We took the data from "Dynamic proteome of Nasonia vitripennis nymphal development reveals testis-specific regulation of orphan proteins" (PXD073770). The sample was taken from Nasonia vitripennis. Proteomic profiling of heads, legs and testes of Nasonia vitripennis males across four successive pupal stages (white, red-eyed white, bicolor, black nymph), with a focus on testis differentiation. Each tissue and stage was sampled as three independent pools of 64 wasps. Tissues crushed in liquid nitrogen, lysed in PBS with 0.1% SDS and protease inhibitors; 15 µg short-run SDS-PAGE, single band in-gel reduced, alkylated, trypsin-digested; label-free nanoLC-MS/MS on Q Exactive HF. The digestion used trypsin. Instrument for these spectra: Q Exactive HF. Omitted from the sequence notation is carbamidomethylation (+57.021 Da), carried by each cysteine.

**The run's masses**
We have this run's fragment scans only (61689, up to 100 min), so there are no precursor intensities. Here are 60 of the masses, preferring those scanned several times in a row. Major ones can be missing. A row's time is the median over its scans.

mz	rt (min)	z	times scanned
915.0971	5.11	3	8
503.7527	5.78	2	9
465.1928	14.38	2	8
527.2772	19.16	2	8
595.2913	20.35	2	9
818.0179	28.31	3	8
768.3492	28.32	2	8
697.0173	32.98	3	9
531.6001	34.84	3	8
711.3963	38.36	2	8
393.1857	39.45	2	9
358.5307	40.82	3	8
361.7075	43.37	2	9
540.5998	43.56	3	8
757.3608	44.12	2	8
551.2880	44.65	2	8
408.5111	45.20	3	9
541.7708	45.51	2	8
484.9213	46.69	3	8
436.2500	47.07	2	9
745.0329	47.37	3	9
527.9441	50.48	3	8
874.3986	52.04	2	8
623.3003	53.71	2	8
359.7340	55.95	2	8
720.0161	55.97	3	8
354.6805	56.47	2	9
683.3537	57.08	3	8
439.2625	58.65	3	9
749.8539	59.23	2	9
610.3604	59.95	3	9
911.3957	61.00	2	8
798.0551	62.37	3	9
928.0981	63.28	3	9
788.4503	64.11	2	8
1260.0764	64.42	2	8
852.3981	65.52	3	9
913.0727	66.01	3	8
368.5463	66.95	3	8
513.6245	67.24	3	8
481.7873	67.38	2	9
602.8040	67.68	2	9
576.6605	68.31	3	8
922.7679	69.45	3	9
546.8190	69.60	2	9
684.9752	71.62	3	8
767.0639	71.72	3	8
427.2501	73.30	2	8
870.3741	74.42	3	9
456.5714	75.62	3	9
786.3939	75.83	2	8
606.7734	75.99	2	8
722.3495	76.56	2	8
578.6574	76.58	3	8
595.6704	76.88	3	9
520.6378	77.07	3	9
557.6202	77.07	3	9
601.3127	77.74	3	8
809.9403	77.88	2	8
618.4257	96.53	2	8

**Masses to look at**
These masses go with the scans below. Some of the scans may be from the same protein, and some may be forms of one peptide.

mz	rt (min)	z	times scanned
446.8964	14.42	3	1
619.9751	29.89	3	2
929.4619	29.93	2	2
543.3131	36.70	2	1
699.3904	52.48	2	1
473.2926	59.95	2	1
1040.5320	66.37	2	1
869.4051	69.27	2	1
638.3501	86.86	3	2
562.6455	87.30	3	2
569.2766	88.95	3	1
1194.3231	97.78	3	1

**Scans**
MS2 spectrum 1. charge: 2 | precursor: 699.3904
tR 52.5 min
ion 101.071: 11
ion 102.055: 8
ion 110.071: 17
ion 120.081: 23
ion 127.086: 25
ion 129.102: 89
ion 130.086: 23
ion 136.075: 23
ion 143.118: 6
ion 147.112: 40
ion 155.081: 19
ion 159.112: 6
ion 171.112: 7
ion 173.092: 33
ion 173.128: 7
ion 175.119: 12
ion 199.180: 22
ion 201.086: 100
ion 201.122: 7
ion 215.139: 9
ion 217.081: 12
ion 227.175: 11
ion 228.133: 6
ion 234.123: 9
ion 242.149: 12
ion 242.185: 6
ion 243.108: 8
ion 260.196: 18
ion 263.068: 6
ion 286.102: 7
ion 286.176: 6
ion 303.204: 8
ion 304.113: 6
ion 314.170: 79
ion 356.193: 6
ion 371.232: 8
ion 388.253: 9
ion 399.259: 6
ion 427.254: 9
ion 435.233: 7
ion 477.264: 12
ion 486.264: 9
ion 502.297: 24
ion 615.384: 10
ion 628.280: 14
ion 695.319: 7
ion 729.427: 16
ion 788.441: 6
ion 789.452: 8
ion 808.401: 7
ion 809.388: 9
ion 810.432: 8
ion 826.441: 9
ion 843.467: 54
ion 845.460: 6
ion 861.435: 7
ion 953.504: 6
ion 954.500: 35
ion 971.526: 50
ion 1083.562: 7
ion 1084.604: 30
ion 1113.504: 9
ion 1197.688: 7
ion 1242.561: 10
Annotated peaks:
* 147.112 = y1 +K
* 260.196 = y2 +I
* 388.253 = y3 +Q
* 502.297 = y4 +N
* 615.384 = y5 +L
* 729.427 = y6 +N
* 843.467 = y7 +N
* 971.526 = y8 +Q
* 486.264 = y8++
* 1084.604 = y9 +L
* 1197.688 = y10 +L
* 201.086 = b2 +AE
* 314.170 = b3 +L
* 427.254 = b4 +L
* 129.102 = y1-H2O
* 130.086 = y1-NH3
* 242.185 = y2-H2O
* 371.232 = y3-NH3
* 826.441 = y7-NH3
* 954.500 = y8-NH3
* 173.092 = a2
* 286.176 = a3
* 399.259 = a4
* 199.180 = int LL-CO
* 227.175 = int LL
* 228.133 = int NL
* 242.149 = int LQ
* 243.108 = int QN
* 356.193 = int LQN
* 101.071 = imm(Q)
* 102.055 = imm(E)
Possible sequences:
  AELLQNNLNQIK (confidence 99%)
Protein: Alanine--tRNA ligase (A0A7M7QGL2)

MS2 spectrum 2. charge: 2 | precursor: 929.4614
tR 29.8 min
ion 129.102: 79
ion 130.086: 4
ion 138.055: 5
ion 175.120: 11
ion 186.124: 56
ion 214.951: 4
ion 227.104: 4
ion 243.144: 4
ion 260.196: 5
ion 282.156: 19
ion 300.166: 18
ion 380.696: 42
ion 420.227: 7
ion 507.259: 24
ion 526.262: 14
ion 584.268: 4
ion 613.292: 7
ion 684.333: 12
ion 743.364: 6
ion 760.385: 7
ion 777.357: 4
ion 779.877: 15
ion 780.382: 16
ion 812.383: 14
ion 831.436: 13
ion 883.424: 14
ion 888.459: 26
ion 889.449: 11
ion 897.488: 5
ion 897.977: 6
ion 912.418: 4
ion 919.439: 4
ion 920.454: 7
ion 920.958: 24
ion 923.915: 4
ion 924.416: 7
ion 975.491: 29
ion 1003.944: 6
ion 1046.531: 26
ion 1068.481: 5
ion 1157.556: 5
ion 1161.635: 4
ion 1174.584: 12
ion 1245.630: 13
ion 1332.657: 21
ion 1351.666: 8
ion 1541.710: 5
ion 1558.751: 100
Annotated peaks:
* 260.196 = y2 +LK
* 420.227 = y3 +C
* 507.259 = y4 +S
* 831.436 = y7 +PNI
* 888.459 = y8 +G
* 975.491 = y9 +S
* 1046.531 = y10 +A
* 1174.584 = y11 +Q
* 1245.630 = y12 +A
* 1332.657 = y13 +S
* 1558.751 = y15 +PE
* 779.877 = y15++
* 300.166 = b4
* 526.262 = b6 +PE
* 613.292 = b7 +S
* 684.333 = b8 +A
* 812.383 = b9 +Q
* 883.424 = b10 +A
* 1351.666 = b15
* 129.102 = y1-H2O
* 130.086 = y1-NH3
* 1157.556 = y11-NH3
* 1541.710 = y15-NH3
* 282.156 = b4-H2O
* 920.454 = precursor-H2O++
* 186.124 = int GK
* 227.104 = int PE
* 243.144 = int GGK
* 584.268 = int PESAQA
* 780.382 = y15++ iso1
Possible sequences:
  GGGKPESAQASGPNISCLK (confidence 99%)
Protein: Alanine--tRNA ligase (A0A7M7QGL2)

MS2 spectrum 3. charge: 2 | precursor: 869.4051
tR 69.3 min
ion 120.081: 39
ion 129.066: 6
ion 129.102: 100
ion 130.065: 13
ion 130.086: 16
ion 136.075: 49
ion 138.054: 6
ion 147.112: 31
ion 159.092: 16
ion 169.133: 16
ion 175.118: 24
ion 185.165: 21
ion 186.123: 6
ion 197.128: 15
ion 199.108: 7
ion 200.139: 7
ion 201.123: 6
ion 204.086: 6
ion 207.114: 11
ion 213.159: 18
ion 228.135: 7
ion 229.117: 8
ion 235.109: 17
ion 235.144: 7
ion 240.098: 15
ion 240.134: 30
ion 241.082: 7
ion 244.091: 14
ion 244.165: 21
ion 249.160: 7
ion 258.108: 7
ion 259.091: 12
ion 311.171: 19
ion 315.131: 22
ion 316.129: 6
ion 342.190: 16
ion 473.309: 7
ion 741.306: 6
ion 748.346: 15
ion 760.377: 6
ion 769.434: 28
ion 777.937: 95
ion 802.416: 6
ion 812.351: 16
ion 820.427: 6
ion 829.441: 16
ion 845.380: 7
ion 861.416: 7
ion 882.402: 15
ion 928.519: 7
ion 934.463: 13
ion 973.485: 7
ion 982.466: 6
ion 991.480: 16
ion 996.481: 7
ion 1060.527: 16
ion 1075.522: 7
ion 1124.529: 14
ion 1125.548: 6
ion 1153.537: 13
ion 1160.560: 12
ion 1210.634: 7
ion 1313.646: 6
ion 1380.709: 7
Annotated peaks:
* 175.118 = y1 +R
* 741.306 = y6
* 812.351 = y7 +A
* 996.481 = y9 +AI
* 1124.529 = y10 +Q
* 315.131 = b3 +ANE
* 342.190 = y3-H2O
* 748.346 = y7-CH4SO
* 1060.527 = y10-CH4SO
* 159.092 = imm(W)
Possible sequences:
  ANEWIQAIASM[+15.9949]M[+15.9949]QGR (confidence 90%)
Protein: Alanine--tRNA ligase (A0A7M7QGL2)

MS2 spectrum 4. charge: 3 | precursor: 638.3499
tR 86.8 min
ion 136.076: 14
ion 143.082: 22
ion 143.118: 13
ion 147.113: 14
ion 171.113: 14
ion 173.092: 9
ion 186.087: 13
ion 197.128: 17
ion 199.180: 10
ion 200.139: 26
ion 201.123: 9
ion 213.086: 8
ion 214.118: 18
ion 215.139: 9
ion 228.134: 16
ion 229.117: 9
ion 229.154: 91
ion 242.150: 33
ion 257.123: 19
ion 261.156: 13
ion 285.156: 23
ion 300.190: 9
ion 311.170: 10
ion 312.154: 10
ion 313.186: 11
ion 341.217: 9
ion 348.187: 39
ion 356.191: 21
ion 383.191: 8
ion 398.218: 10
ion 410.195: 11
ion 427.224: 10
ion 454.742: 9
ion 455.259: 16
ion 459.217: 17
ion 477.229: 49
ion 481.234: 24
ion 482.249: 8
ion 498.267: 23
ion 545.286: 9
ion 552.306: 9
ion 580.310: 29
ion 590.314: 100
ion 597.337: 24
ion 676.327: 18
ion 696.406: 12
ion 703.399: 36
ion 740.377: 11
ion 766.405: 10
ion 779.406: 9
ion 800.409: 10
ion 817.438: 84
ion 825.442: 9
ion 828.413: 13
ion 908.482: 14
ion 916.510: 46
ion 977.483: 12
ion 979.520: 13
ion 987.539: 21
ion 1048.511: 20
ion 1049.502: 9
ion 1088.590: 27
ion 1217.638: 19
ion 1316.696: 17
Annotated peaks:
* 147.113 = y1 +K
* 261.156 = y2 +N
* 348.187 = y3 +S
* 477.229 = y4 +E
* 590.314 = y5 +I
* 703.399 = y6 +I
* 817.438 = y7 +N
* 916.510 = y8 +V
* 987.539 = y9 +A
* 1088.590 = y10 +T
* 1217.638 = y11 +E
* 1316.696 = y12 +V
* 143.082 = b2 +AA
* 242.150 = b3 +V
* 313.186 = b4 +A
* 427.224 = b5 +N
* 498.267 = b6 +A
* 597.337 = b7 +V
* 696.406 = b8 +V
* 825.442 = b9 +E
* 459.217 = y4-H2O
* 800.409 = y7-NH3
* 481.234 = b6-NH3
* 580.310 = b7-NH3
* 908.482 = b10-H2O
* 979.520 = b11-H2O
* 143.118 = int AV-CO
* 171.113 = int AV
* 173.092 = int TA
* 186.087 = int AN
* 200.139 = int NI-CO
* 201.123 = int VE-CO
* 214.118 = int VN
* 228.134 = int NI
* 229.117 = int VE
* 257.123 = int ANA
* 285.156 = int VAN
* 341.217 = int NII
* 356.191 = int AVAN
Possible sequences:
  AAVANAVVETAVNIIESNK (confidence 99%)
Protein: Alanine--tRNA ligase (A0A7M7QGL2)

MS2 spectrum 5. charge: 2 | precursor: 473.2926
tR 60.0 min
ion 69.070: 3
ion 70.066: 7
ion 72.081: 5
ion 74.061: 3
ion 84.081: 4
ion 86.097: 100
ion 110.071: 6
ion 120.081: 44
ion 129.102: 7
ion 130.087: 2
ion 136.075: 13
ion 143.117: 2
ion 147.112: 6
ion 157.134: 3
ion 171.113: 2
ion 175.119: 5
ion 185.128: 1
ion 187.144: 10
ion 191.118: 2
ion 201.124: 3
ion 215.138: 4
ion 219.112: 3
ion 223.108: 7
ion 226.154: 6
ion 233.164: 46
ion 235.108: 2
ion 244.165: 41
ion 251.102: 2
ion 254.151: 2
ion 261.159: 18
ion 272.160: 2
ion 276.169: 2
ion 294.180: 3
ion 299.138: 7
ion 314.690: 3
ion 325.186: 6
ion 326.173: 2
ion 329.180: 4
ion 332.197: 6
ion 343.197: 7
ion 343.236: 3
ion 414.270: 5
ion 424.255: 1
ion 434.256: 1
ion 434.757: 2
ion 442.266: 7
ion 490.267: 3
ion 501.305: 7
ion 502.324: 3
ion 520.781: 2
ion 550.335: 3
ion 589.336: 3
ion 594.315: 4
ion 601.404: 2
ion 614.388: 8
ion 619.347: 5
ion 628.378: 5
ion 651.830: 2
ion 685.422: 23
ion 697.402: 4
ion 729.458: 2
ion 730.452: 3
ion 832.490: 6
Annotated peaks:
* 147.112 = y1 +K
* 244.165 = y2 +P
* 343.236 = y3 +V
* 414.270 = y4 +A
* 501.305 = y5 +S
* 614.388 = y6 +L
* 685.422 = y7 +A
* 832.490 = y8 +F
* 261.159 = b2 +IF
* 332.197 = b3 +A
* 129.102 = y1-H2O
* 130.087 = y1-NH3
* 226.154 = y2-H2O
* 233.164 = a2
* 143.117 = int AV-CO
* 157.134 = int AL-CO
* 171.113 = int AV
* 185.128 = int AL
* 191.118 = int FA-CO
* 201.124 = int LS
* 219.112 = int FA
* 254.151 = int ALS-H2O
* 272.160 = int ALS
* 343.197 = int ALSA
* 70.066 = imm(P)
* 72.081 = imm(V)
* 84.081 = imm(K-NH3)
* 86.097 = imm(L/I)
* 120.081 = imm(F)
Possible sequences:
  IFALSAVPK (confidence 99%)
Protein: Alanine--tRNA ligase (A0A7M7QGL2)

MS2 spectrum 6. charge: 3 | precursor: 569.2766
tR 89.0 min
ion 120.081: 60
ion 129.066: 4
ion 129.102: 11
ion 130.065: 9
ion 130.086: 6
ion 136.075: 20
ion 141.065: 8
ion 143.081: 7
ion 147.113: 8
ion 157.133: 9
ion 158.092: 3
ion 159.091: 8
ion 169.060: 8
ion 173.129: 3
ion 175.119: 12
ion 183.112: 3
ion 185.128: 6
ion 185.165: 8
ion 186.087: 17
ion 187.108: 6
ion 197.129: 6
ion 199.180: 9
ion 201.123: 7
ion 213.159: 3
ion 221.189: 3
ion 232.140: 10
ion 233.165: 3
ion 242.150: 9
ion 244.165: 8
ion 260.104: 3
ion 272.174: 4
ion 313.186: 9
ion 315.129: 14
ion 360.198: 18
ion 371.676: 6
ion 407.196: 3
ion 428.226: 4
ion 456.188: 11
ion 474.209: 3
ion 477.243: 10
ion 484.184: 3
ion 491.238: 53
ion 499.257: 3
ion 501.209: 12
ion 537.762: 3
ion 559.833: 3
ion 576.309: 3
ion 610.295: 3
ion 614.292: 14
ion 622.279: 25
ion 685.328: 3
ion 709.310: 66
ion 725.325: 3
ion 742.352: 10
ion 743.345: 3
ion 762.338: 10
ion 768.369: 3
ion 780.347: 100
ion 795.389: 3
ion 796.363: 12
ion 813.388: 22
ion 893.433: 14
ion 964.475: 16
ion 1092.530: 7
Relative to scan 3, this peptide measures about 31.99 Da lighter. Shared peaks include that scan's b3 and y1. Shifted by that mass: that scan's y6 to 709.310, y7 to 780.347, y9 to 964.475, y10 to 1092.530.
Annotated peaks:
* 175.119 = y1 +R
* 232.140 = y2 +G
* 360.198 = y3 +Q
* 491.238 = y4 +M
* 622.279 = y5 +M
* 709.310 = y6 +S
* 780.347 = y7 +A
* 893.433 = y8 +I
* 964.475 = y9 +A
* 1092.530 = y10 +Q
* 186.087 = b2 +AN
* 315.129 = b3 +E
* 501.209 = b4 +W
* 614.292 = b5 +I
* 742.352 = b6 +Q
* 813.388 = b7 +A
* 474.209 = y4-NH3
* 762.338 = y7-H2O
* 537.762 = y10-H2O++
* 169.060 = b2-NH3
* 484.184 = b4-NH3
* 725.325 = b6-NH3
* 796.363 = b7-NH3
* 158.092 = a2
* 157.133 = int AI-CO
* 185.128 = int AI
* 242.150 = int IQ
* 260.104 = int MQ
* 313.186 = int IQA
* 428.226 = int WIQ
* 159.091 = imm(W)
Possible sequences:
  ANEWIQAIASMMQGR (confidence 99%)
Protein: Alanine--tRNA ligase (A0A7M7QGL2)

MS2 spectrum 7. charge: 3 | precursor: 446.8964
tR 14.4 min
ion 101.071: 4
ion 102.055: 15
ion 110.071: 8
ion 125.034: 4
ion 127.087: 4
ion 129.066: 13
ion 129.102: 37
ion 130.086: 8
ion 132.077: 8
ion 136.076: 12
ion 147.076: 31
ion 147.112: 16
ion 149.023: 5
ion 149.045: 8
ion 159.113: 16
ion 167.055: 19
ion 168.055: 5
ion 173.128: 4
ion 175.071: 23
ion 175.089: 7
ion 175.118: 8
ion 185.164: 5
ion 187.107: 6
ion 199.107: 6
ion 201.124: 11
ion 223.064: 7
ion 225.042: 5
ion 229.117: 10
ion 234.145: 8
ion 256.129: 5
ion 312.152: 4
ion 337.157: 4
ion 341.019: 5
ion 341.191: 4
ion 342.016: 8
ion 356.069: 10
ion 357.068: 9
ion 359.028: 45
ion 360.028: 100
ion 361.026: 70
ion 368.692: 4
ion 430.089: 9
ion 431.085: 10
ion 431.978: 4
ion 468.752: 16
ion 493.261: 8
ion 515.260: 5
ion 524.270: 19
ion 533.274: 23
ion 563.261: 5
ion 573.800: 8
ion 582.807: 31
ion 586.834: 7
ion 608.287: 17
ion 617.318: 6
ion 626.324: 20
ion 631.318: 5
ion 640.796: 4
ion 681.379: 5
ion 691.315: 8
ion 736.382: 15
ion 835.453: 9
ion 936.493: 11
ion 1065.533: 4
Annotated peaks:
* 147.112 = y1 +K
* 234.145 = y2 +S
* 493.261 = y5 +SAT
* 608.287 = y6 +D
* 736.382 = y7 +K
* 368.692 = y7++
* 835.453 = y8 +V
* 936.493 = y9 +T
* 468.752 = y9++
* 1065.533 = y10 +E
* 533.274 = y10++
* 582.807 = y11++ +V
* 626.324 = y12++ +S
* 175.071 = b2 +SS
* 129.102 = y1-H2O
* 130.086 = y1-NH3
* 524.270 = y10-H2O++
* 573.800 = y11-H2O++
* 617.318 = y12-H2O++
* 256.129 = b3-H2O
* 147.076 = a2
* 102.055 = imm(E)
Possible sequences:
  SSVETVKDSATSK (confidence 99%)
Protein: Alanine--tRNA ligase (A0A7M7QGL2)

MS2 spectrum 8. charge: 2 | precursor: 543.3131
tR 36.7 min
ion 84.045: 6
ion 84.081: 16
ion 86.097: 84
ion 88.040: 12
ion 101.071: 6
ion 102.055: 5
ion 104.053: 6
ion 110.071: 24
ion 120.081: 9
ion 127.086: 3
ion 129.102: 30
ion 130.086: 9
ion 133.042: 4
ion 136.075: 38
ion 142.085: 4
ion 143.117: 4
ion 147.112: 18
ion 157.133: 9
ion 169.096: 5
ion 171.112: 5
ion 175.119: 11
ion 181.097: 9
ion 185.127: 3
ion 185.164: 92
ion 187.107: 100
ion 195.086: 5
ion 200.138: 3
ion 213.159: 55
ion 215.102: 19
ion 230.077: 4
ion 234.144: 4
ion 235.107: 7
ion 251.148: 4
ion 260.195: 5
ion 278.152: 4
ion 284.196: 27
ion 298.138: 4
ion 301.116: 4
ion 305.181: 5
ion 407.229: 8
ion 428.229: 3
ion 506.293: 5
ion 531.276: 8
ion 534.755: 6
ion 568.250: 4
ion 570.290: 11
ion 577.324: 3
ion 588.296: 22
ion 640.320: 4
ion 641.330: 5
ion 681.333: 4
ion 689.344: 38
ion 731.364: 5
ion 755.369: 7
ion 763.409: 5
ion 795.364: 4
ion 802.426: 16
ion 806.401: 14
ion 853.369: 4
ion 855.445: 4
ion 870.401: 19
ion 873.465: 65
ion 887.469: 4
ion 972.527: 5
Annotated peaks:
* 147.112 = y1 +K
* 234.144 = y2 +S
* 305.181 = y3 +A
* 531.276 = y5 +PE
* 588.296 = y6 +G
* 689.344 = y7 +T
* 802.426 = y8 +L
* 873.465 = y9 +A
* 972.527 = y10 +V
* 213.159 = b2 +IV
* 284.196 = b3 +A
* 129.102 = y1-H2O
* 130.086 = y1-NH3
* 570.290 = y6-H2O
* 428.229 = y9-H2O++
* 185.164 = a2
* 143.117 = int VA-CO
* 157.133 = int AL-CO
* 171.112 = int VA
* 185.127 = int AL
* 298.138 = int PEA
* 84.045 = imm(E-H2O)
* 84.081 = imm(K-NH3)
* 86.097 = imm(L/I)
* 102.055 = imm(E)
Possible sequences:
  IVALTGPEASK (confidence 99%)
Protein: Alanine--tRNA ligase (A0A7M7QGL2)
Likely interfering peptide: DVDNAYM[+15.9949]IK, charge 2, m/z 542.75; its peaks: b2 215.102, y2 260.195, y3 407.229, y5 641.330, y6 755.369, y7 870.401

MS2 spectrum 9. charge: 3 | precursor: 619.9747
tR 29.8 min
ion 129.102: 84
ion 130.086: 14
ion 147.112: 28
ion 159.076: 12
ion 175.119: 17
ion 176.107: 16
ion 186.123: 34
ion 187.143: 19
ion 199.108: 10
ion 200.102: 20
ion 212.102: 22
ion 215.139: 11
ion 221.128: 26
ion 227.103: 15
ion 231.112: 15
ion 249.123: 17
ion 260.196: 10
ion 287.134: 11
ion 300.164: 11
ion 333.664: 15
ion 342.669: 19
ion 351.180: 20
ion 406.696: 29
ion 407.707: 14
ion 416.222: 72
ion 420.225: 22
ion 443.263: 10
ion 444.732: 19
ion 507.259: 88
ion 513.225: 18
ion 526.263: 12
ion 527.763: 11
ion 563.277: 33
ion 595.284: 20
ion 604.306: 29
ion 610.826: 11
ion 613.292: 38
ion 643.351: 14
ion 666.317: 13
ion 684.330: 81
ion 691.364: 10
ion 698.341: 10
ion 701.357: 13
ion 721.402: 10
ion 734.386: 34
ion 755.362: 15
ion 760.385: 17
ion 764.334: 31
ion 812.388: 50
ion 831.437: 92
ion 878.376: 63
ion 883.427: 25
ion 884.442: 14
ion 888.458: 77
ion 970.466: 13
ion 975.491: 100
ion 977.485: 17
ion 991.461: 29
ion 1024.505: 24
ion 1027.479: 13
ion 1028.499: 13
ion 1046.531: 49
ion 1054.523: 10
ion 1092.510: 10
Same neutral mass as scan 2, in a different charge state and at about the same time. Recurring here: scan 2's b10, y2, y3, y4, y7, y8, y9 and y10.
Annotated peaks:
* 147.112 = y1 +K
* 260.196 = y2 +L
* 420.225 = y3 +C
* 507.259 = y4 +S
* 734.386 = y6 +NI
* 831.437 = y7 +P
* 416.222 = y7++
* 888.458 = y8 +G
* 444.732 = y8++
* 975.491 = y9 +S
* 1046.531 = y10 +A
* 300.164 = b4
* 526.263 = b6 +PE
* 613.292 = b7 +S
* 684.330 = b8 +A
* 342.669 = b8++
* 812.388 = b9 +Q
* 406.696 = b9++
* 883.427 = b10 +A
* 970.466 = b11 +S
* 1027.479 = b12 +G
* 129.102 = y1-H2O
* 130.086 = y1-NH3
* 407.707 = y7-NH3++
* 595.284 = b7-H2O
* 666.317 = b8-H2O
* 333.664 = b8-H2O++
* 159.076 = int SA
* 186.123 = int GK
* 199.108 = int PE-CO
* 200.102 = int AQ
* 212.102 = int PN
* 227.103 = int PE
* 287.134 = int SAQ
Possible sequences:
  GGGKPESAQASGPNISCLK (confidence 99%)
Protein: Alanine--tRNA ligase (A0A7M7QGL2)
Likely interfering peptide: FTINCGTNNAK, charge 2, m/z 620.29; its peaks: b2 249.123, y6 604.306, y7 764.334, y8 878.376, y9 991.461, y10 1092.510

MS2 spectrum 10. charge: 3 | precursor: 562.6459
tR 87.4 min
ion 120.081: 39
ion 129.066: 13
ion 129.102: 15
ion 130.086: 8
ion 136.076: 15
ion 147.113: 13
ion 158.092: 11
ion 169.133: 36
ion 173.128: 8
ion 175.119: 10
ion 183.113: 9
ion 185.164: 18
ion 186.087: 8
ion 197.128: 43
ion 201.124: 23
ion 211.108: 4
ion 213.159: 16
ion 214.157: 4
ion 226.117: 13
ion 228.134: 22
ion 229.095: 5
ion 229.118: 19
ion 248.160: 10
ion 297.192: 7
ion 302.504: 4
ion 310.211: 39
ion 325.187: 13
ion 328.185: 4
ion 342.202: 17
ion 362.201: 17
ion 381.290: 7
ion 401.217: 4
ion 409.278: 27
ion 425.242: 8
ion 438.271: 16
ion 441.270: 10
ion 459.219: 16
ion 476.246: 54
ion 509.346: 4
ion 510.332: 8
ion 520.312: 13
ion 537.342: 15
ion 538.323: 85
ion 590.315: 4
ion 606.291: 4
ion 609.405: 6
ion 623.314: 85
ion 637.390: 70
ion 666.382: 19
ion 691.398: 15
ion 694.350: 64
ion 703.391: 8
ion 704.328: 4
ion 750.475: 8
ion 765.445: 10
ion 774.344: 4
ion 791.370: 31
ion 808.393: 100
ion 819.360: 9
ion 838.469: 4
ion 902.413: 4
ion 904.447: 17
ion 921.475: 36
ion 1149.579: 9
Annotated peaks:
* 147.113 = y1 +K
* 248.160 = y2 +T
* 362.201 = y3 +N
* 476.246 = y4 +N
* 623.314 = y5 +F
* 694.350 = y6 +A
* 808.393 = y7 +N
* 921.475 = y8 +L
* 1149.579 = y10 +EV
* 129.066 = b2 +GA
* 226.117 = b3 +P
* 325.187 = b4 +V
* 438.271 = b5 +L
* 537.342 = b6 +V
* 666.382 = b7 +E
* 765.445 = b8 +V
* 129.102 = y1-H2O
* 130.086 = y1-NH3
* 459.219 = y4-NH3
* 606.291 = y5-NH3
* 791.370 = y7-NH3
* 904.447 = y8-NH3
* 297.192 = a4
* 509.346 = a6
* 158.092 = int NA-CO
* 169.133 = int PV-CO
* 185.164 = int VL-CO
* 186.087 = int NA
* 197.128 = int PV
* 201.124 = int VE-CO
* 211.108 = int VE-H2O
* 213.159 = int VL
* 228.134 = int LN
* 229.095 = int NN
* 229.118 = int VE
* 310.211 = int PVL
* 328.185 = int VEV
* 342.202 = int LVE
* 409.278 = int PVLV
* 441.270 = int VLVE
* 538.323 = int PVLVE
* 637.390 = int PVLVEV
* 120.081 = imm(F)
Possible sequences:
  GAPVLVEVLNAFNNTK (confidence 99%)
Protein: Alanine--tRNA ligase (A0A7M7QGL2)

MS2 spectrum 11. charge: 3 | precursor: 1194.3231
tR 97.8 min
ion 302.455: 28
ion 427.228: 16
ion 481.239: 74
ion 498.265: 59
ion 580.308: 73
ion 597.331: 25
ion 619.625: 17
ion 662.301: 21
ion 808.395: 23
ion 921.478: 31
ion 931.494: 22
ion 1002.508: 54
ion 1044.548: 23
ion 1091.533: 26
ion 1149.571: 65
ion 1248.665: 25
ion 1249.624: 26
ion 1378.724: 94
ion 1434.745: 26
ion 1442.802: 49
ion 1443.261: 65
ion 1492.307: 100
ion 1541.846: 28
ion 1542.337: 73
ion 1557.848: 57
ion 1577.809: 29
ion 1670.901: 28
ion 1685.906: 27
Annotated peaks:
* 808.395 = y7
* 921.478 = y8 +L
* 1149.571 = y10 +EV
* 1248.665 = y11 +V
* 1557.848 = y14 +PVL
* 1685.906 = y16 +GA
* 1442.802 = y27++
* 1492.307 = y28++ +V
* 1541.846 = y29++ +V
* 427.228 = b5
* 498.265 = b6 +A
* 597.331 = b7 +V
* 481.239 = b6-NH3
* 580.308 = b7-NH3
* 1542.337 = y29++ iso1
Possible sequences:
  AAVANAVVETAVNIIESNKGAPVLVEVLNAFNNTK via the M+1 peak (confidence 65%)
  AAVANAVVETAVN[+0.9840]IIESNKGAPVLVEVLNAFNNTK (confidence 10%)
  AAVANAVVETAVNIIESN[+0.9840]KGAPVLVEVLNAFNNTK (confidence 10%)
Protein: Alanine--tRNA ligase (A0A7M7QGL2)

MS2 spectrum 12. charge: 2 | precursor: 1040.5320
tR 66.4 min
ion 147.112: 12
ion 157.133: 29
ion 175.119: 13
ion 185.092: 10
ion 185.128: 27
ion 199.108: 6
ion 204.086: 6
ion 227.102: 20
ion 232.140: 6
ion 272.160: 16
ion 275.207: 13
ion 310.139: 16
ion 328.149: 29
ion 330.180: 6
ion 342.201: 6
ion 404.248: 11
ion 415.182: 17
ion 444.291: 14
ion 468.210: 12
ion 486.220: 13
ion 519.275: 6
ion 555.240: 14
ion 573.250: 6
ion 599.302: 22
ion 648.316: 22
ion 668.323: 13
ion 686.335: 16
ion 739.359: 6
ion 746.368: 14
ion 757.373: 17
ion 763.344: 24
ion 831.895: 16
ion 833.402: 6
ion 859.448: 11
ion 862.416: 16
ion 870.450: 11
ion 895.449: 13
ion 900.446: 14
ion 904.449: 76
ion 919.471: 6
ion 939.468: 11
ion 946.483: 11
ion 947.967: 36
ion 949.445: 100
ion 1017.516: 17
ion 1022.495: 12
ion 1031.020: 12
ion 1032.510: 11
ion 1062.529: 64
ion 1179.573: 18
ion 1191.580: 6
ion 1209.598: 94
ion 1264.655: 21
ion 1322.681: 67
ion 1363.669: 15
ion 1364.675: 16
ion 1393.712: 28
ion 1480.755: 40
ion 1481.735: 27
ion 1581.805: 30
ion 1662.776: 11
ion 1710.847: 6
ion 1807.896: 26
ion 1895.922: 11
Annotated peaks:
* 147.112 = y1 +K
* 275.207 = y2 +K
* 404.248 = y3 +E
* 519.275 = y4 +D
* 648.316 = y5 +E
* 763.344 = y6 +D
* 862.416 = y7 +V
* 949.445 = y8 +S
* 1062.529 = y9 +I
* 1209.598 = y10 +F
* 1322.681 = y11 +L
* 1393.712 = y12 +A
* 1480.755 = y13 +S
* 1581.805 = y14 +T
* 1710.847 = y15 +E
* 1807.896 = y16 +P
* 904.449 = y16++
* 947.967 = y17++ +S
* 185.128 = b2 +AI
* 272.160 = b3 +S
* 599.302 = b6 +PET
* 686.335 = b7 +S
* 757.373 = b8 +A
* 870.450 = b9 +L
* 1017.516 = b10 +F
* 1191.580 = y10-H2O
* 895.449 = y16-H2O++
* 668.323 = b7-H2O
* 739.359 = b8-H2O
* 157.133 = a2
* 1031.020 = precursor-H2O++
* 185.092 = int SP
* 199.108 = int PE-CO
* 227.102 = int PE
* 310.139 = int PET-H2O
* 328.149 = int PET
* 415.182 = int SPET
* 486.220 = int PETSA
Possible sequences:
  AISPETSALFISVDEDEKK via the M+1 peak (confidence 99%)
Protein: Alanine--tRNA ligase (A0A7M7QGL2)

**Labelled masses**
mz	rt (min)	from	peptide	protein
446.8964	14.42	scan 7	SSVETVKDSATSK	Alanine--tRNA ligase (A0A7M7QGL2)
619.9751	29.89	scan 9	GGGKPESAQASGPNISCLK	Alanine--tRNA ligase (A0A7M7QGL2)
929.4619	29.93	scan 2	GGGKPESAQASGPNISCLK	Alanine--tRNA ligase (A0A7M7QGL2)
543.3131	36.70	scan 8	IVALTGPEASK	Alanine--tRNA ligase (A0A7M7QGL2)
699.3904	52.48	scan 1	AELLQNNLNQIK	Alanine--tRNA ligase (A0A7M7QGL2)
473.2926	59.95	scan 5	IFALSAVPK	Alanine--tRNA ligase (A0A7M7QGL2)
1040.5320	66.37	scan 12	AISPETSALFISVDEDEKK via the M+1 peak	Alanine--tRNA ligase (A0A7M7QGL2)
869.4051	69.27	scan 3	ANEWIQAIASM[+15.9949]M[+15.9949]QGR	Alanine--tRNA ligase (A0A7M7QGL2)
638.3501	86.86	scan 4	AAVANAVVETAVNIIESNK	Alanine--tRNA ligase (A0A7M7QGL2)
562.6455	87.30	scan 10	GAPVLVEVLNAFNNTK	Alanine--tRNA ligase (A0A7M7QGL2)
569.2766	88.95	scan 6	ANEWIQAIASMMQGR	Alanine--tRNA ligase (A0A7M7QGL2)
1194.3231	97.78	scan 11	AAVANAVVETAVNIIESNKGAPVLVEVLNAFNNTK via the M+1 peak (uncertain)	Alanine--tRNA ligase (A0A7M7QGL2)

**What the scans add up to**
- Scans 1, 2, 3, 4, 5, 6, 7, 8, 9, 10, 11 and 12: 10 peptides of Alanine--tRNA ligase (A0A7M7QGL2). These scans cover residues 753-763, 768-792, 838-872, 883-910 and 919-952 of its 1180 residues.